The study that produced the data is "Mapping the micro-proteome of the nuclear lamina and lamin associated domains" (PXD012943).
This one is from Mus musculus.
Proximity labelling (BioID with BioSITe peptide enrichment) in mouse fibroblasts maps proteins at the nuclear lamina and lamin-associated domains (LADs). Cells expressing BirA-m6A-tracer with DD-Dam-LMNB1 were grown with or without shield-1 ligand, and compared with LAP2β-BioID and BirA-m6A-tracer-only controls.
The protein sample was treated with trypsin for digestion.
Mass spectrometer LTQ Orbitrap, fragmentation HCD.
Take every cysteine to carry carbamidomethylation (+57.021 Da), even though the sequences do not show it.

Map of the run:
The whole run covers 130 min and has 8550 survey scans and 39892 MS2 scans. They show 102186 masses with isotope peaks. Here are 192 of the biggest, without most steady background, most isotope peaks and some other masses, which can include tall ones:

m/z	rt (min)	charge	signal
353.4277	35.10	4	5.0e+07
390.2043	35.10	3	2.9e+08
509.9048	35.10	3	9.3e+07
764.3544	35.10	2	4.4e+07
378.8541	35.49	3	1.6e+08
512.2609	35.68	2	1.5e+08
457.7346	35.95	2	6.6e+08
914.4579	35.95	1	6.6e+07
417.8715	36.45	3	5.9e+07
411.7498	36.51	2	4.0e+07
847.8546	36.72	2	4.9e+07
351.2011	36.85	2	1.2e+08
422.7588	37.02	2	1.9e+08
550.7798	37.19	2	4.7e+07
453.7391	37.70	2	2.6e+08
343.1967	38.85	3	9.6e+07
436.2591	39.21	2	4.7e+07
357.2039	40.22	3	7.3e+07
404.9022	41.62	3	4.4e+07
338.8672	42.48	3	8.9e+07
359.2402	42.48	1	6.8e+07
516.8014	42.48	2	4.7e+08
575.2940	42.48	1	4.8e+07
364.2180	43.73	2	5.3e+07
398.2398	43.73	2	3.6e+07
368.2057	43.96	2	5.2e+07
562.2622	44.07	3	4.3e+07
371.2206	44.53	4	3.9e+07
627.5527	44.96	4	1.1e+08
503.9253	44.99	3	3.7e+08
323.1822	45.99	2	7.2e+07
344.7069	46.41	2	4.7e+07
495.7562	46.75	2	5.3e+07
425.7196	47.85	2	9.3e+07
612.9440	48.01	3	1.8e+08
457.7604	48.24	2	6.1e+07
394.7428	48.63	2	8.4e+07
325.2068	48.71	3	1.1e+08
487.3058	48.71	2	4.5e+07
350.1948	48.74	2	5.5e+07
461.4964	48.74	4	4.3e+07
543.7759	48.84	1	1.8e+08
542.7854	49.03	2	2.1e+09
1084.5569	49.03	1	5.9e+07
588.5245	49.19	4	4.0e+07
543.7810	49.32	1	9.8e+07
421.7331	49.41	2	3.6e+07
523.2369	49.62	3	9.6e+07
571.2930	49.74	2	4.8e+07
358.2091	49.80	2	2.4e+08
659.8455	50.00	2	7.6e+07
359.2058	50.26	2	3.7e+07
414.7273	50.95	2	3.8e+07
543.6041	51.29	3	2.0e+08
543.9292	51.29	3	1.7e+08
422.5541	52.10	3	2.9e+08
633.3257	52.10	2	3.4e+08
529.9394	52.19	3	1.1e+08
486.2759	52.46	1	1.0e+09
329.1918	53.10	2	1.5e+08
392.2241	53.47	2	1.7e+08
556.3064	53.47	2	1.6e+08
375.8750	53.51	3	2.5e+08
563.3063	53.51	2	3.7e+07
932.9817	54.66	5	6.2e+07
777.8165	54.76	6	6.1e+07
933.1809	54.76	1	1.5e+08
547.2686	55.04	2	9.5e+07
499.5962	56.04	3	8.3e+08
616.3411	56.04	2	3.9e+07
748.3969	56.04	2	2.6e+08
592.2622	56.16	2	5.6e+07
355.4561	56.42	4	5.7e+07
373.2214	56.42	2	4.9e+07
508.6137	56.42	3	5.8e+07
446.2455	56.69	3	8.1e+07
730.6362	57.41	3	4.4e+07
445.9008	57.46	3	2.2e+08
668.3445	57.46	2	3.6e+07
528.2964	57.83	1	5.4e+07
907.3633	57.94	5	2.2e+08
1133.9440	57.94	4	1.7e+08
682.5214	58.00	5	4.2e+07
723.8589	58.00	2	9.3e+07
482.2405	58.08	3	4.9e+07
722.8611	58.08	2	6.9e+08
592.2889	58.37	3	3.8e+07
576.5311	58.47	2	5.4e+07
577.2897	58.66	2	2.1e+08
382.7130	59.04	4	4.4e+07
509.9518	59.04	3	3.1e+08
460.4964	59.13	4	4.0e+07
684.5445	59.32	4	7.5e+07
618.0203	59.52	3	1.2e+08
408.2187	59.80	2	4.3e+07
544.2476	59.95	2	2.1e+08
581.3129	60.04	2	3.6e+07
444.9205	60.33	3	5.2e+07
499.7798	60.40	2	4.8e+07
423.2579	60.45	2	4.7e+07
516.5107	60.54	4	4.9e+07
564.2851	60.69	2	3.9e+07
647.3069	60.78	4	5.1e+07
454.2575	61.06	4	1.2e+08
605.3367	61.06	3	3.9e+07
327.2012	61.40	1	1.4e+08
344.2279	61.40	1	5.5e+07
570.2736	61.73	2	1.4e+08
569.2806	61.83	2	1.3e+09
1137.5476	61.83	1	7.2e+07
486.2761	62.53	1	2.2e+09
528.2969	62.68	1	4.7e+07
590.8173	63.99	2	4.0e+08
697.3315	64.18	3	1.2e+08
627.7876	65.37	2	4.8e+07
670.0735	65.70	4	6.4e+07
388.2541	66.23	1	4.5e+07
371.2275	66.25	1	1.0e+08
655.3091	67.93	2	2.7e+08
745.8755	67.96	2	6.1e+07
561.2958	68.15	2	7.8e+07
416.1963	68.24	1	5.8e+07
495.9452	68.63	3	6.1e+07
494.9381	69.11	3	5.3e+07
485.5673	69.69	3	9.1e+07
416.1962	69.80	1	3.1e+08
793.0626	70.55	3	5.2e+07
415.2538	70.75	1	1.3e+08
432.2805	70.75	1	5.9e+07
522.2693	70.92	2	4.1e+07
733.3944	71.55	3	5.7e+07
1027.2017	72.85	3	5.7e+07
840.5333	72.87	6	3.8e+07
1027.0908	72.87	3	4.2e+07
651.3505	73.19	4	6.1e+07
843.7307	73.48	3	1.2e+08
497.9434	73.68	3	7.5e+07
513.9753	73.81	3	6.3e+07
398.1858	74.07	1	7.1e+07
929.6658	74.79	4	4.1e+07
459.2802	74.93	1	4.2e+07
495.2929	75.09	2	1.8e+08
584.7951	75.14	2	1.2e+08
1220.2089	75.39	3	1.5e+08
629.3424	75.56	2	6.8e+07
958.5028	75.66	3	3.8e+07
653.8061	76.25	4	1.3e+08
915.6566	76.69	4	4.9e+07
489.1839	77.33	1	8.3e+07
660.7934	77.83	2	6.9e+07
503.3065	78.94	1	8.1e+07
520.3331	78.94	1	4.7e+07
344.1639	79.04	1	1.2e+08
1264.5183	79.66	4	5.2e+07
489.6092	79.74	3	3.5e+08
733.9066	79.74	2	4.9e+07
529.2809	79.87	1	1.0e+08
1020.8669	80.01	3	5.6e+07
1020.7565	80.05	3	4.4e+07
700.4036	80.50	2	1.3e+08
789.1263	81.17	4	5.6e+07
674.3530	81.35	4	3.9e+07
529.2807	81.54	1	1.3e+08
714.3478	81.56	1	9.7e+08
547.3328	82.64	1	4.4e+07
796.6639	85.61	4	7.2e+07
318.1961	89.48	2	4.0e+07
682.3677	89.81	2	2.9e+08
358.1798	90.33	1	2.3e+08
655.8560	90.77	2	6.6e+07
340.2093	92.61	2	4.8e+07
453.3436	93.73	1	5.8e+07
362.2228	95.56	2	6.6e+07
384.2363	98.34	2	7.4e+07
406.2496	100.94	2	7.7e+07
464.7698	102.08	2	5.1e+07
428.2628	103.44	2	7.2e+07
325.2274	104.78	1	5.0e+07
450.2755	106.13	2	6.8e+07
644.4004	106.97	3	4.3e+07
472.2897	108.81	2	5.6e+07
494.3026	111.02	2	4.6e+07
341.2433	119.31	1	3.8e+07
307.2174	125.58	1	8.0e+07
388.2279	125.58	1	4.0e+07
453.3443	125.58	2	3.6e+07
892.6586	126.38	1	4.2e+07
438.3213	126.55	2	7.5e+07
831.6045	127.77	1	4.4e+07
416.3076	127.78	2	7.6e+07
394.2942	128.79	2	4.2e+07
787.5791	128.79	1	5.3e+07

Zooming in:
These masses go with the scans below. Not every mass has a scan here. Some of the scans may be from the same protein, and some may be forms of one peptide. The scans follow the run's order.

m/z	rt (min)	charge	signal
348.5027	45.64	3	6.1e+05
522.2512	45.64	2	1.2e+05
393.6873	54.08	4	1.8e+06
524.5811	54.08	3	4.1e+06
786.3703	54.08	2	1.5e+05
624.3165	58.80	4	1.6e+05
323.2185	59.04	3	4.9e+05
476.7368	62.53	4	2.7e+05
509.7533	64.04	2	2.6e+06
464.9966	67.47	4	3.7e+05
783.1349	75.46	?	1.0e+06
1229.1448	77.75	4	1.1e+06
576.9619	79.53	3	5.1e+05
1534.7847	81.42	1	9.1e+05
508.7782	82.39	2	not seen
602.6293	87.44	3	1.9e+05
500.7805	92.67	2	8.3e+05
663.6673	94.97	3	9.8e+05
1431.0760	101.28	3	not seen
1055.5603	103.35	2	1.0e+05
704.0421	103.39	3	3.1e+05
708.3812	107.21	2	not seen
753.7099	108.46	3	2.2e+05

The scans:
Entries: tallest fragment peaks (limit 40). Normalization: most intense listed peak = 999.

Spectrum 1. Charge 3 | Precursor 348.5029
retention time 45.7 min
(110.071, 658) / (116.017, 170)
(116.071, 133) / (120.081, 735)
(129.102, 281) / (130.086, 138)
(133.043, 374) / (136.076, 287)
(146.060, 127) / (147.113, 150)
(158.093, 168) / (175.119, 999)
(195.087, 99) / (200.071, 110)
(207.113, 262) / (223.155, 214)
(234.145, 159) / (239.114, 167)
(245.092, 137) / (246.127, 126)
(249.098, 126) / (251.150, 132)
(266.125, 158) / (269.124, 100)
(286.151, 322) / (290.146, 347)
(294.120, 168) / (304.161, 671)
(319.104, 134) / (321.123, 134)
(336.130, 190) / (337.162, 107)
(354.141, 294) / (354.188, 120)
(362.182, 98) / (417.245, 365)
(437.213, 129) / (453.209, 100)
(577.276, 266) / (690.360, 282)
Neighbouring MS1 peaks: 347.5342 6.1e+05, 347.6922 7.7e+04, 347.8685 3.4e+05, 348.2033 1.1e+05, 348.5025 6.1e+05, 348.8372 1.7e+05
Peak assignments: 175.119 -> y1 +R | 304.161 -> y2 +E | 417.245 -> y3 +L | 577.276 -> y4 +C | 690.360 -> y5 +I | 354.141 -> b3 +DTH | 158.093 -> y1-NH3 | 286.151 -> y2-H2O | 336.130 -> b3-H2O | 223.155 -> internal HI-CO | 239.114 -> internal TH | 251.150 -> internal HI | 110.071 -> imm(H) | 133.043 -> imm(C(cam))
Best match: DTHICLER
Match confidence: 0.99
Protein: WD repeat-containing protein 43 (Wdr43, Q6ZQL4)

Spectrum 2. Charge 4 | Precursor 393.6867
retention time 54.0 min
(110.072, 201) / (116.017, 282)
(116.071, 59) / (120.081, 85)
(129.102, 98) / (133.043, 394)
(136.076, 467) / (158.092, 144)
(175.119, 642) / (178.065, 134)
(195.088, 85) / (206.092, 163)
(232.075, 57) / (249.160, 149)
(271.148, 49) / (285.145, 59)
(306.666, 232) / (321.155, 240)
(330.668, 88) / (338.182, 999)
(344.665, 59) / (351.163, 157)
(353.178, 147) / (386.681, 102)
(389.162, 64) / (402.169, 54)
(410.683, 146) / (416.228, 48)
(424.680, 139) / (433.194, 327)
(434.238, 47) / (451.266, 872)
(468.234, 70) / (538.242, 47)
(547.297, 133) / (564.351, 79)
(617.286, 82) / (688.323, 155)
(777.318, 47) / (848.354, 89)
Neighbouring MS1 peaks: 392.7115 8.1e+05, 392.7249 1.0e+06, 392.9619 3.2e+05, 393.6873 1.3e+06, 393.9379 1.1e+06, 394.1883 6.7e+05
Peak assignments: 175.119 -> y1 +R | 338.182 -> y2 +Y | 451.266 -> y3 +L | 564.351 -> y4 +L | 195.088 -> b2 +HG | 617.286 -> b5 +KYM | 688.323 -> b6 +A | 344.665 -> b6²⁺ | 848.354 -> b7 +C | 424.680 -> b7²⁺ | 158.092 -> y1-NH3 | 321.155 -> y2-NH3 | 434.238 -> y3-NH3 | 468.234 -> b4-H2O | 232.075 -> internal AC | 110.072 -> imm(H) | 133.043 -> imm(C(cam)) | 136.076 -> imm(Y)
Best match: HGKYMACCLLYR
Match confidence: 0.99
Protein: Tubulin alpha-1A chain (Tuba1a, P68369) (or a close relative)

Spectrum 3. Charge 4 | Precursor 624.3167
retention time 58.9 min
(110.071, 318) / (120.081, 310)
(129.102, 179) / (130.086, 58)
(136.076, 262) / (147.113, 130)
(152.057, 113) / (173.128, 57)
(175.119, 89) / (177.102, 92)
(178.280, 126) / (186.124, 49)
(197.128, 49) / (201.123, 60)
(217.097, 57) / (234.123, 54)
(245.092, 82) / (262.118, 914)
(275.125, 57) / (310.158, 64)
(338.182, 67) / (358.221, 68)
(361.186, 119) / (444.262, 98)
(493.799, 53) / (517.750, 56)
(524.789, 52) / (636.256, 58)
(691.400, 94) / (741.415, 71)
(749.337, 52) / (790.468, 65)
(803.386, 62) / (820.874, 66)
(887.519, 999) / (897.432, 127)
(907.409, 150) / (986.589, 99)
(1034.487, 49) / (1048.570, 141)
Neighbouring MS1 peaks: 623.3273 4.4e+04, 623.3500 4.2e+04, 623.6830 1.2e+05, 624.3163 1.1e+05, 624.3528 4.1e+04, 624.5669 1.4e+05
Peak assignments: 147.113 -> y1 +K | 897.432 -> y8 | 1034.487 -> y9 +H | 517.750 -> y9²⁺ | 275.125 -> b2 +HH | 129.102 -> y1-H2O | 130.086 -> y1-NH3 | 803.386 -> y14-NH3²⁺ | 110.071 -> imm(H) | 120.081 -> imm(F) | 136.076 -> imm(Y)
Best match: HHKLQVEQFLAEHGSEYQSVK
Match confidence: 0.60
Protein: Procollagen-lysine,2-oxoglutarate 5-dioxygenase 1 (Plod1, Q9R0E2), if the peptide is right

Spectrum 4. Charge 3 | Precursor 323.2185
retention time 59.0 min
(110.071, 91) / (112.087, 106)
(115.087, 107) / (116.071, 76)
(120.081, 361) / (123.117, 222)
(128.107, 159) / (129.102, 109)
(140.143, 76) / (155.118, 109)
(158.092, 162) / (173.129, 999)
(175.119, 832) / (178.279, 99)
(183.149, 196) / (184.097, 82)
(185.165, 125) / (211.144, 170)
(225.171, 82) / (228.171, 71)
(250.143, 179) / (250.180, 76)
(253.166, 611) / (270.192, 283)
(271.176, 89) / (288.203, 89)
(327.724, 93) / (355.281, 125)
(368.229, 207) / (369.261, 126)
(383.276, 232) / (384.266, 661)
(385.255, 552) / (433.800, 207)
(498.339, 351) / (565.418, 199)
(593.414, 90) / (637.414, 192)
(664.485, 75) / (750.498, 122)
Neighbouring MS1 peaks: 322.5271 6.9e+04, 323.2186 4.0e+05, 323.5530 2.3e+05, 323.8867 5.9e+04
Peak assignments: 175.119 -> y1 +R | 288.203 -> y2 +L | 385.255 -> y3 +P | 498.339 -> y4 +I | 327.724 -> y5²⁺ +R | 384.266 -> y6²⁺ +L | 433.800 -> y7²⁺ +V | 158.092 -> y1-NH3 | 270.192 -> y2-H2O | 271.176 -> y2-NH3 | 368.229 -> y3-NH3 | 637.414 -> y5-NH3 | 750.498 -> y6-NH3 | 173.129 -> a2 | 183.149 -> internal IP-CO | 211.144 -> internal IP | 369.261 -> internal VLR | 383.276 -> internal LRI | 112.087 -> imm(R-NH3)
Best match: TVLRIPLR
Match confidence: 0.99
Protein: WD repeat-containing protein 43 (Wdr43, Q6ZQL4)

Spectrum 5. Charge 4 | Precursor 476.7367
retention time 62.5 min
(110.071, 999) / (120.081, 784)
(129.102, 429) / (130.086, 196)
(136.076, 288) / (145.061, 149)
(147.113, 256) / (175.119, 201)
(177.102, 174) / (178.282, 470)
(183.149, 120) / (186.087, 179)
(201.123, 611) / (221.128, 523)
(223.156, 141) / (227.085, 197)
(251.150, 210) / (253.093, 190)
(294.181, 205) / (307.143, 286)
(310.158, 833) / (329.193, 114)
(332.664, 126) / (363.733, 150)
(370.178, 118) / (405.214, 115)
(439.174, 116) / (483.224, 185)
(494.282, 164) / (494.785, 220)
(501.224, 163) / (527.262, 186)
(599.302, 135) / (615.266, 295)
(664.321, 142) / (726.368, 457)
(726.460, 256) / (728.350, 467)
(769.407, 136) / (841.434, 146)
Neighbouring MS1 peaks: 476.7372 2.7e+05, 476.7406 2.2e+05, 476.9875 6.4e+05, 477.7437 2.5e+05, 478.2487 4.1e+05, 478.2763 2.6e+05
Peak assignments: 147.113 -> y1 +K | 307.143 -> y2 +C | 501.224 -> y4 +GH | 615.266 -> y5 +N | 728.350 -> y6 +L | 841.434 -> y7 +I | 129.102 -> y1-H2O | 130.086 -> y1-NH3 | 145.061 -> a2 | 527.262 -> internal HLFE | 110.071 -> imm(H) | 120.081 -> imm(F)
Best match: DGQVHLFEHILNGHCK
Match confidence: 0.90
Protein: WD repeat-containing protein 43 (Wdr43, Q6ZQL4)

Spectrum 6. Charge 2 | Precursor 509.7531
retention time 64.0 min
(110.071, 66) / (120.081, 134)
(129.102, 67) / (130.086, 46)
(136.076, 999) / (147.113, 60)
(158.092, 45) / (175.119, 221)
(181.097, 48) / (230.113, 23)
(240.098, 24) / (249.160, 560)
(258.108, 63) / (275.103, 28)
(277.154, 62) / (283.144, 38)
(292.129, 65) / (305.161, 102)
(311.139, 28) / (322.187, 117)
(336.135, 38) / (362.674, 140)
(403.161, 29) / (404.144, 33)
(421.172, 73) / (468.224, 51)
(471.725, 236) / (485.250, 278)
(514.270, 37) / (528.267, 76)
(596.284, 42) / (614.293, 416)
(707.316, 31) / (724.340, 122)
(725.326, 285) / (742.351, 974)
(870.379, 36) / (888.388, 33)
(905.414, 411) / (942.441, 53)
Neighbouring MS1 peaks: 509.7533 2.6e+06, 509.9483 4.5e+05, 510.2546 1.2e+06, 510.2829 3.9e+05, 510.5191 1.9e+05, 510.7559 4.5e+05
Peak assignments: 175.119 -> y1 +R | 322.187 -> y2 +F | 485.250 -> y3 +Y | 614.293 -> y4 +E | 742.351 -> y5 +Q | 905.414 -> y6 +Y | 277.154 -> b2 +LY | 158.092 -> y1-NH3 | 305.161 -> y2-NH3 | 468.224 -> y3-NH3 | 596.284 -> y4-H2O | 724.340 -> y5-H2O | 725.326 -> y5-NH3 | 362.674 -> y5-H2O²⁺ | 888.388 -> y6-NH3 | 249.160 -> a2 | 230.113 -> internal QE-CO | 240.098 -> internal QE-H2O | 258.108 -> internal QE | 283.144 -> internal YF-CO | 292.129 -> internal YQ | 311.139 -> internal YF | 403.161 -> internal YQE-H2O | 421.172 -> internal YQE | 120.081 -> imm(F) | 136.076 -> imm(Y)
Best match: LYQEYFR
Match confidence: 0.99
Protein: U3 small nucleolar RNA-associated protein 6 homolog (Utp6, Q8VCY6)

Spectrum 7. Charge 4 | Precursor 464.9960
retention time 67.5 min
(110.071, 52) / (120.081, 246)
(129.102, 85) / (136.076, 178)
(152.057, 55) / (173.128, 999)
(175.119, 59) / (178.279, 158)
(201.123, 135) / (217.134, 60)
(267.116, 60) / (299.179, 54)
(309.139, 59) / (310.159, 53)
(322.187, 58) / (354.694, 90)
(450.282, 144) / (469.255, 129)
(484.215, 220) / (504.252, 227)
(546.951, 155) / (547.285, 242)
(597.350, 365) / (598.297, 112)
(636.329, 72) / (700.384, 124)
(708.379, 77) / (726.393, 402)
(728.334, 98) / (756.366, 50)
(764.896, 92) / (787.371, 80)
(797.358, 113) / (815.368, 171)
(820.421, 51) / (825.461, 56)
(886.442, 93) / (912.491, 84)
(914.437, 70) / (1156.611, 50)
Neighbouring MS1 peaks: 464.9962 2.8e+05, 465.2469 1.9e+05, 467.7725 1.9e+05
Peak assignments: 450.282 -> y3 +FRK | 597.350 -> y4 +F | 299.179 -> y4²⁺ | 726.393 -> y5 +E | 825.461 -> y6 +V | 912.491 -> y7 +S | 1156.611 -> y9 +PF | 700.384 -> y11²⁺ +SR | 764.896 -> y12²⁺ +E | 201.123 -> b2 +SL | 129.102 -> y1-H2O | 217.134 -> y3-NH3²⁺ | 708.379 -> y5-H2O | 354.694 -> y5-H2O²⁺ | 820.421 -> y13-NH3²⁺ | 173.128 -> a2 | 120.081 -> imm(F)
Best match: SLQESRPFSVEFFRK
Match confidence: 0.99
Protein: U3 small nucleolar RNA-associated protein 6 homolog (Utp6, Q8VCY6)

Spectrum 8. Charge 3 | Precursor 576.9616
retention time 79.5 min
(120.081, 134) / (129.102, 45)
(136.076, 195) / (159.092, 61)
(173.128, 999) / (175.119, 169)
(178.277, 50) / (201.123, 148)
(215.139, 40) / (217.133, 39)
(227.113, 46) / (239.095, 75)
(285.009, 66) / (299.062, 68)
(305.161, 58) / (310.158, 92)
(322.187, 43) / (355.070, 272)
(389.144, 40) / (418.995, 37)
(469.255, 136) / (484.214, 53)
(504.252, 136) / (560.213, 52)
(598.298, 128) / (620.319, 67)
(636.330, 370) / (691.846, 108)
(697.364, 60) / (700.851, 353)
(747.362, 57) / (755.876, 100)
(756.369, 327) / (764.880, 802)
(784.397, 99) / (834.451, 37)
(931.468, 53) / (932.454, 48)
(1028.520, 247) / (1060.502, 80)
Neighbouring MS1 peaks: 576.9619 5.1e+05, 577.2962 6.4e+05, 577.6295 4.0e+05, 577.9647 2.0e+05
Relative to scan 7, this peptide measures about 128.09 Da lighter. Recurring here: that scan's b2. Shifted by that mass: scan 7's y3 to 322.187 (y2 here), y4 to 469.255 (y3 here), y5 to 598.298 (y4 here), y6 to 697.364 (y5 here), y7 to 784.397 (y6 here).
Peak assignments: 175.119 -> y1 +R | 322.187 -> y2 +F | 469.255 -> y3 +F | 598.298 -> y4 +E | 697.364 -> y5 +V | 784.397 -> y6 +S | 931.468 -> y7 +F | 1028.520 -> y8 +P | 636.330 -> y10²⁺ +SR | 700.851 -> y11²⁺ +E | 764.880 -> y12²⁺ +Q | 201.123 -> b2 +SL | 305.161 -> y2-NH3 | 691.846 -> y11-H2O²⁺ | 755.876 -> y12-H2O²⁺ | 756.369 -> y12-NH3²⁺ | 173.128 -> a2 | 120.081 -> imm(F)
Best match: SLQESRPFSVEFFR
Match confidence: 0.99
Protein: U3 small nucleolar RNA-associated protein 6 homolog (Utp6, Q8VCY6)

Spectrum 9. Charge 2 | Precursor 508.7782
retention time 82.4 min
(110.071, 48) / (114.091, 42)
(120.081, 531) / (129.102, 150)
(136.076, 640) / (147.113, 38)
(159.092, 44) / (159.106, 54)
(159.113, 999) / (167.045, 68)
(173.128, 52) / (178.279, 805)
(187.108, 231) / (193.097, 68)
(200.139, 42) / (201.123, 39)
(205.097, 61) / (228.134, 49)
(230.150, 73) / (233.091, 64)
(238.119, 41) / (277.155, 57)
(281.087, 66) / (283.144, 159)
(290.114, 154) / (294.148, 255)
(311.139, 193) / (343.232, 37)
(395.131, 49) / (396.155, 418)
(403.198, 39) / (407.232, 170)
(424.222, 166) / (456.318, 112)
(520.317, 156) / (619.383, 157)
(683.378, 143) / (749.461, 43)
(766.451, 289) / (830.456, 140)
Peak assignments: 147.113 -> y1 +K | 294.148 -> y2 +M[+15.9949] | 407.232 -> y3 +L | 520.317 -> y4 +L | 683.378 -> y5 +Y | 187.108 -> b2 +SV | 129.102 -> y1-H2O | 230.150 -> y2-CH4SO | 343.232 -> y3-CH4SO | 456.318 -> y4-CH4SO | 619.383 -> y5-CH4SO | 766.451 -> y6-CH4SO | 159.113 -> a2 | 277.155 -> internal YL | 283.144 -> internal FY-CO | 311.139 -> internal FY | 424.222 -> internal FYL | 120.081 -> imm(F) | 136.076 -> imm(Y)
Best match: SVFYLLM[+15.9949]K
Match confidence: 0.99
Protein: Nucleolar pre-ribosomal-associated protein 1 (Urb1, Q571H0)

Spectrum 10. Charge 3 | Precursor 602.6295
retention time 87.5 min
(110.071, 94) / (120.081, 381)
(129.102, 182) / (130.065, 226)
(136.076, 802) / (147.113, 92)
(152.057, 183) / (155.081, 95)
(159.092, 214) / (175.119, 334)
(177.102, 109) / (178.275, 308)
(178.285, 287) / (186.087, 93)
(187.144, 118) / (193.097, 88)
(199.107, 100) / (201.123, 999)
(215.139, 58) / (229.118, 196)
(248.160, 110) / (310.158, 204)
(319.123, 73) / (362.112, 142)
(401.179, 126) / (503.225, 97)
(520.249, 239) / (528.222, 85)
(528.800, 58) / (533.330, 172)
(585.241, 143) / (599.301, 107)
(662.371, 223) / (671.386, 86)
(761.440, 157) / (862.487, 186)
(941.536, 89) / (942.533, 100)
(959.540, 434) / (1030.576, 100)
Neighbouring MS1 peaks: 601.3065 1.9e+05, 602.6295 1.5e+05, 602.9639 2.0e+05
Peak assignments: 147.113 -> y1 +K | 248.160 -> y2 +T | 533.330 -> y5 +TAI | 662.371 -> y6 +E | 761.440 -> y7 +V | 862.487 -> y8 +T | 959.540 -> y9 +P | 1030.576 -> y10 +A | 229.118 -> b2 +DI | 129.102 -> y1-H2O | 941.536 -> y9-H2O | 201.123 -> a2 | 362.112 -> internal SNC | 599.301 -> internal PTVETA | 159.092 -> imm(W) | 942.533 -> y9-H2O 13C
Best match: DISNCWAPTVETAITK
Match confidence: 0.99
Protein: WD repeat-containing protein 43 (Wdr43, Q6ZQL4)

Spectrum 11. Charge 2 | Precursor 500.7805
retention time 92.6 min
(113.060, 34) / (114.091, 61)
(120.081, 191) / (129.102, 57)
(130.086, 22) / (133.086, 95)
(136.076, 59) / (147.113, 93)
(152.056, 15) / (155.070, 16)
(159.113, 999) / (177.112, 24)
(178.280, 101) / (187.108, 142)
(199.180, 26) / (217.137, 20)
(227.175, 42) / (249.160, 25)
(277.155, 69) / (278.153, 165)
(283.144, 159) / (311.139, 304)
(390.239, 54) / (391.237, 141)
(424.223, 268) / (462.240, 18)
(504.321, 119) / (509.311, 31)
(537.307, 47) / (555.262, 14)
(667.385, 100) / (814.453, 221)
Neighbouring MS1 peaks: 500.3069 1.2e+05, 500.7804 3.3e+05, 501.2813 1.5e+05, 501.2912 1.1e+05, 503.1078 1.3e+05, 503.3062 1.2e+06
Against scan 9, the neutral mass is about 16.00 Da lighter. Recurring here: scan 9's b2 and y1. Shifted by that mass: scan 9's y2 to 278.153, y3 to 391.237, y4 to 504.321, y5 to 667.385.
Peak assignments: 147.113 -> y1 +K | 278.153 -> y2 +M | 391.237 -> y3 +L | 504.321 -> y4 +L | 667.385 -> y5 +Y | 814.453 -> y6 +F | 187.108 -> b2 +SV | 129.102 -> y1-H2O | 130.086 -> y1-NH3 | 159.113 -> a2 | 199.180 -> internal LL-CO | 227.175 -> internal LL | 249.160 -> internal YL-CO | 277.155 -> internal YL | 283.144 -> internal FY-CO | 311.139 -> internal FY | 390.239 -> internal YLL | 424.223 -> internal FYL | 537.307 -> internal FYLL | 120.081 -> imm(F) | 136.076 -> imm(Y)
Best match: SVFYLLMK
Match confidence: 0.99
Protein: Nucleolar pre-ribosomal-associated protein 1 (Urb1, Q571H0)

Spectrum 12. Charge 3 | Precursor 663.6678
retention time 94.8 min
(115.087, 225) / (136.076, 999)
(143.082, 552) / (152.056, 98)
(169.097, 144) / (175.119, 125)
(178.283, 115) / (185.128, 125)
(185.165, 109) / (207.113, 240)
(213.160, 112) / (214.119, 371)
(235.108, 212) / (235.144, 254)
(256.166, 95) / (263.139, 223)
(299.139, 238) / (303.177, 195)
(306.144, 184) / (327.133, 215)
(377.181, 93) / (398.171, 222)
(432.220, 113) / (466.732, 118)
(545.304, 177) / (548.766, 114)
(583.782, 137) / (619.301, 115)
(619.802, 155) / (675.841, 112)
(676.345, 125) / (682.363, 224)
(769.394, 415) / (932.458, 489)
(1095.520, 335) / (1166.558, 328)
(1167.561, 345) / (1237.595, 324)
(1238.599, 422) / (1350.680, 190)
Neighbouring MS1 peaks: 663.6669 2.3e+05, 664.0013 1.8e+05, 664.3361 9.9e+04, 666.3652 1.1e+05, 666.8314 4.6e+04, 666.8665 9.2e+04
Peak assignments: 175.119 -> y1 +R | 303.177 -> y3 +GA | 432.220 -> y4 +E | 545.304 -> y5 +L | 682.363 -> y6 +H | 769.394 -> y7 +S | 932.458 -> y8 +Y | 466.732 -> y8²⁺ | 1095.520 -> y9 +Y | 1166.558 -> y10 +A | 583.782 -> y10²⁺ | 1237.595 -> y11 +A | 619.301 -> y11²⁺ | 1350.680 -> y12 +L | 675.841 -> y12²⁺ | 143.082 -> b2 +AA | 214.119 -> b3 +A | 377.181 -> b4 +Y | 115.087 -> a2 | 185.128 -> internal LA | 185.165 -> internal VL-CO | 207.113 -> internal AY-CO | 213.160 -> internal VL | 235.108 -> internal AY | 235.144 -> internal YV-CO | 256.166 -> internal LAA | 263.139 -> internal YV | 299.139 -> internal YY-CO | 306.144 -> internal AAY | 327.133 -> internal YY | 398.171 -> internal AYY | 136.076 -> imm(Y) | 619.802 -> y11²⁺ 13C | 676.345 -> y12²⁺ 13C | 1167.561 -> y10 13C | 1238.599 -> y11 13C
Best match: AAAYYVLAAYYSHLEGAR
Match confidence: 0.99
Protein: Nucleolar pre-ribosomal-associated protein 1 (Urb1, Q571H0)

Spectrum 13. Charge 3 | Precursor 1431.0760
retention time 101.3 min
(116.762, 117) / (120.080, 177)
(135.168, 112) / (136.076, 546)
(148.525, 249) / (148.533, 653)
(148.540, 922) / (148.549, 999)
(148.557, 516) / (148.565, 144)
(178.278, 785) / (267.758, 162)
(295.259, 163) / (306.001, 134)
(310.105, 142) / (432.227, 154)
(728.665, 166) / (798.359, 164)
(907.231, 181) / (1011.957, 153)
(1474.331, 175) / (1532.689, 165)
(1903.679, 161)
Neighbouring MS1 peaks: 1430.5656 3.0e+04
Peak assignments: none made
Best match: none found

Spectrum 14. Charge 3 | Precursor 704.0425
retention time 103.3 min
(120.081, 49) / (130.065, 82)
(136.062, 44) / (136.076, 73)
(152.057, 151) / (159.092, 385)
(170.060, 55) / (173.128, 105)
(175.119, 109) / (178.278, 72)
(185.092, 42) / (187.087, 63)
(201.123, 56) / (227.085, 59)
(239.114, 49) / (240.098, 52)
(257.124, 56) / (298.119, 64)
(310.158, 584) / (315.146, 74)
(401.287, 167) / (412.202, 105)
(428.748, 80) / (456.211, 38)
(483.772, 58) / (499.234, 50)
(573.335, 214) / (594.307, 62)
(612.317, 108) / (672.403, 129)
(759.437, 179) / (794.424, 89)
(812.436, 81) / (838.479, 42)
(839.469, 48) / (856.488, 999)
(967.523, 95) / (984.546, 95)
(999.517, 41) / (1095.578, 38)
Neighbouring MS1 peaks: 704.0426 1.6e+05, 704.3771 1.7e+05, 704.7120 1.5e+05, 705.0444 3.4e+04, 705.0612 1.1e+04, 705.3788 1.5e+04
Peak assignments: 175.119 -> y1 +R | 401.287 -> y3 +IL | 573.335 -> y5 +GD | 672.403 -> y6 +V | 759.437 -> y7 +S | 856.488 -> y8 +P | 428.748 -> y8²⁺ | 984.546 -> y9 +Q | 201.123 -> b2 +SL | 612.317 -> b4 +GK[+226.0776] | 812.436 -> b6 +SL | 838.479 -> y8-H2O | 839.469 -> y8-NH3 | 967.523 -> y9-NH3 | 483.772 -> y9-H2O²⁺ | 1095.578 -> y10-NH3 | 594.307 -> b4-H2O | 794.424 -> b6-H2O | 173.128 -> a2 | 185.092 -> internal PS | 257.124 -> internal QQ | 315.146 -> internal WQ | 412.202 -> internal GK[+226.0776] | 456.211 -> internal PSVGD | 499.234 -> internal GK[+226.0776]S | 159.092 -> imm(W)
Best match: SLGK[+226.0776]SLWQQPSVGDILR
Match confidence: 0.90
Protein: Nucleolar pre-ribosomal-associated protein 1 (Urb1, Q571H0)

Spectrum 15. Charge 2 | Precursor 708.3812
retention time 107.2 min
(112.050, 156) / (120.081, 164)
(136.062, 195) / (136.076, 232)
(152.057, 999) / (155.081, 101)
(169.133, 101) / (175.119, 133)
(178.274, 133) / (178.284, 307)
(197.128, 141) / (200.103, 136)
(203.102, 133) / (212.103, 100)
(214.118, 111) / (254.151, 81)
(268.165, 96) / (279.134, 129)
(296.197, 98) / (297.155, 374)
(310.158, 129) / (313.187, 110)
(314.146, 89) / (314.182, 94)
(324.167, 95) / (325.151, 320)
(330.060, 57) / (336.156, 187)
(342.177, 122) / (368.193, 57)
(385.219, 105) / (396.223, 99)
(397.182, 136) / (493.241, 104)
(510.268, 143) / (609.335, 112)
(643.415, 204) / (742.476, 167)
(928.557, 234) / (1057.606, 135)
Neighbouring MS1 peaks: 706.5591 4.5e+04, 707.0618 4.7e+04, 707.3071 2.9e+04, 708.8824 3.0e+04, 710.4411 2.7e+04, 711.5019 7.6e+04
Peak assignments: 175.119 -> y1 +R | 643.415 -> y5 | 742.476 -> y6 +V | 928.557 -> y7 +W | 1057.606 -> y8 +E | 203.102 -> a2
Best match: TEQEWVLEILR
Match confidence: 0.99
Protein: Nucleolar pre-ribosomal-associated protein 1 (Urb1, Q571H0)

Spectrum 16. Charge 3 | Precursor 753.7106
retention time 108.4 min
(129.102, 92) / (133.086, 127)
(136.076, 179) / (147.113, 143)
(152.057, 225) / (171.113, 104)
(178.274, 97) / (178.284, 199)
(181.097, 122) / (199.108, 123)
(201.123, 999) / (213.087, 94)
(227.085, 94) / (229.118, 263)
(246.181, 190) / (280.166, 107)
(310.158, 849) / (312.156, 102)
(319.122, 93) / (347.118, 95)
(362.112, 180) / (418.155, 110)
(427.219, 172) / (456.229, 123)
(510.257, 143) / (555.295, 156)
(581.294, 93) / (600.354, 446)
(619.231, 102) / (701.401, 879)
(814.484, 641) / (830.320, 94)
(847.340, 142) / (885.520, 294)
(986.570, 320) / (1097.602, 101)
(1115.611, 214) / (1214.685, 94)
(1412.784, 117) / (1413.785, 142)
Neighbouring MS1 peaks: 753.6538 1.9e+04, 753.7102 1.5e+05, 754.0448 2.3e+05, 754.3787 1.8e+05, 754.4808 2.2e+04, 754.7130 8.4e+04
Relative to scan 10, this peptide measures about 453.24 Da heavier. The peaks in common include that scan's b2 and y1. Moved by the same mass: scan 10's y2 to 701.401 (y4 here), y5 to 986.570 (y7 here), y6 to 1115.611 (y8 here), y7 to 1214.685 (y9 here), y9 to 1412.784 (y11 here).
Peak assignments: 147.113 -> y1 +K | 246.181 -> y2 +V | 600.354 -> y3 +K[+226.0776] | 701.401 -> y4 +T | 814.484 -> y5 +I | 885.520 -> y6 +A | 986.570 -> y7 +T | 1115.611 -> y8 +E | 1214.685 -> y9 +V | 1412.784 -> y11 +PT | 229.118 -> b2 +DI | 847.340 -> b7 | 129.102 -> y1-H2O | 1097.602 -> y8-H2O | 830.320 -> b7-NH3 | 201.123 -> a2 | 171.113 -> internal PT-CO | 181.097 -> internal PT-H2O | 199.108 -> internal PT | 319.122 -> internal CW-CO | 347.118 -> internal CW | 362.112 -> internal SNC | 418.155 -> internal CWA | 427.219 -> internal PTVE | 456.229 -> internal TK[+226.0776] | 555.295 -> internal TK[+226.0776]V | 1413.785 -> y11 13C
Best match: DISNCWAPTVETAITK[+226.0776]VK
Match confidence: 0.90
Protein: WD repeat-containing protein 43 (Wdr43, Q6ZQL4)

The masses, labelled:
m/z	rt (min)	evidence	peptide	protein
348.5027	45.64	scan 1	DTHICLER	Wdr43
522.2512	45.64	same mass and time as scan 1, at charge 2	DTHICLER	Wdr43
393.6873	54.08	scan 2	HGKYMACCLLYR	Tuba1a (or a close relative)
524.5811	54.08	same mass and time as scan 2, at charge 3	HGKYMACCLLYR	Tuba1a (or a close relative)
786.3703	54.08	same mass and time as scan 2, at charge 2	HGKYMACCLLYR	Tuba1a (or a close relative)
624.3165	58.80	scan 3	HHKLQVEQFLAEHGSEYQSVK (uncertain)	Plod1, if the peptide is right
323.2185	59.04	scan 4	TVLRIPLR	Wdr43
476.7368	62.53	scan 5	DGQVHLFEHILNGHCK	Wdr43
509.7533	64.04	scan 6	LYQEYFR	Utp6
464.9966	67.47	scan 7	SLQESRPFSVEFFRK	Utp6
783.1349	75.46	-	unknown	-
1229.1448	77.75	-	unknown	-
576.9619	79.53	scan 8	SLQESRPFSVEFFR	Utp6
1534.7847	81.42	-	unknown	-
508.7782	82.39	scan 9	SVFYLLM[+15.9949]K	Urb1
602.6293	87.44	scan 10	DISNCWAPTVETAITK	Wdr43
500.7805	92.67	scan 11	SVFYLLMK	Urb1
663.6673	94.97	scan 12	AAAYYVLAAYYSHLEGAR	Urb1
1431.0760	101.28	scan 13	unknown	-
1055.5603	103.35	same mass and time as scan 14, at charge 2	SLGK[+226.0776]SLWQQPSVGDILR	Urb1
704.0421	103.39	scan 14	SLGK[+226.0776]SLWQQPSVGDILR	Urb1
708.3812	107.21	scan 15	TEQEWVLEILR	Urb1
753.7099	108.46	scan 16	DISNCWAPTVETAITK[+226.0776]VK	Wdr43

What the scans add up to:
- Scans 1, 4, 5, 10 and 16: 5 peptides of WD repeat-containing protein 43 (Wdr43, Q6ZQL4). These scans cover residues 292-307, 367-392 and 491-498 of its 677 residues.
- Scans 6, 7 and 8: 3 peptides of U3 small nucleolar RNA-associated protein 6 homolog (Utp6, Q8VCY6). These scans cover residues 178-184 and 500-514 of its 597 residues.
- Scans 9, 11, 12, 14 and 15: 4 peptides of Nucleolar pre-ribosomal-associated protein 1 (Urb1, Q571H0). These scans cover residues 636-643, 1576-1592, 1683-1700 and 1782-1792 of its 2274 residues.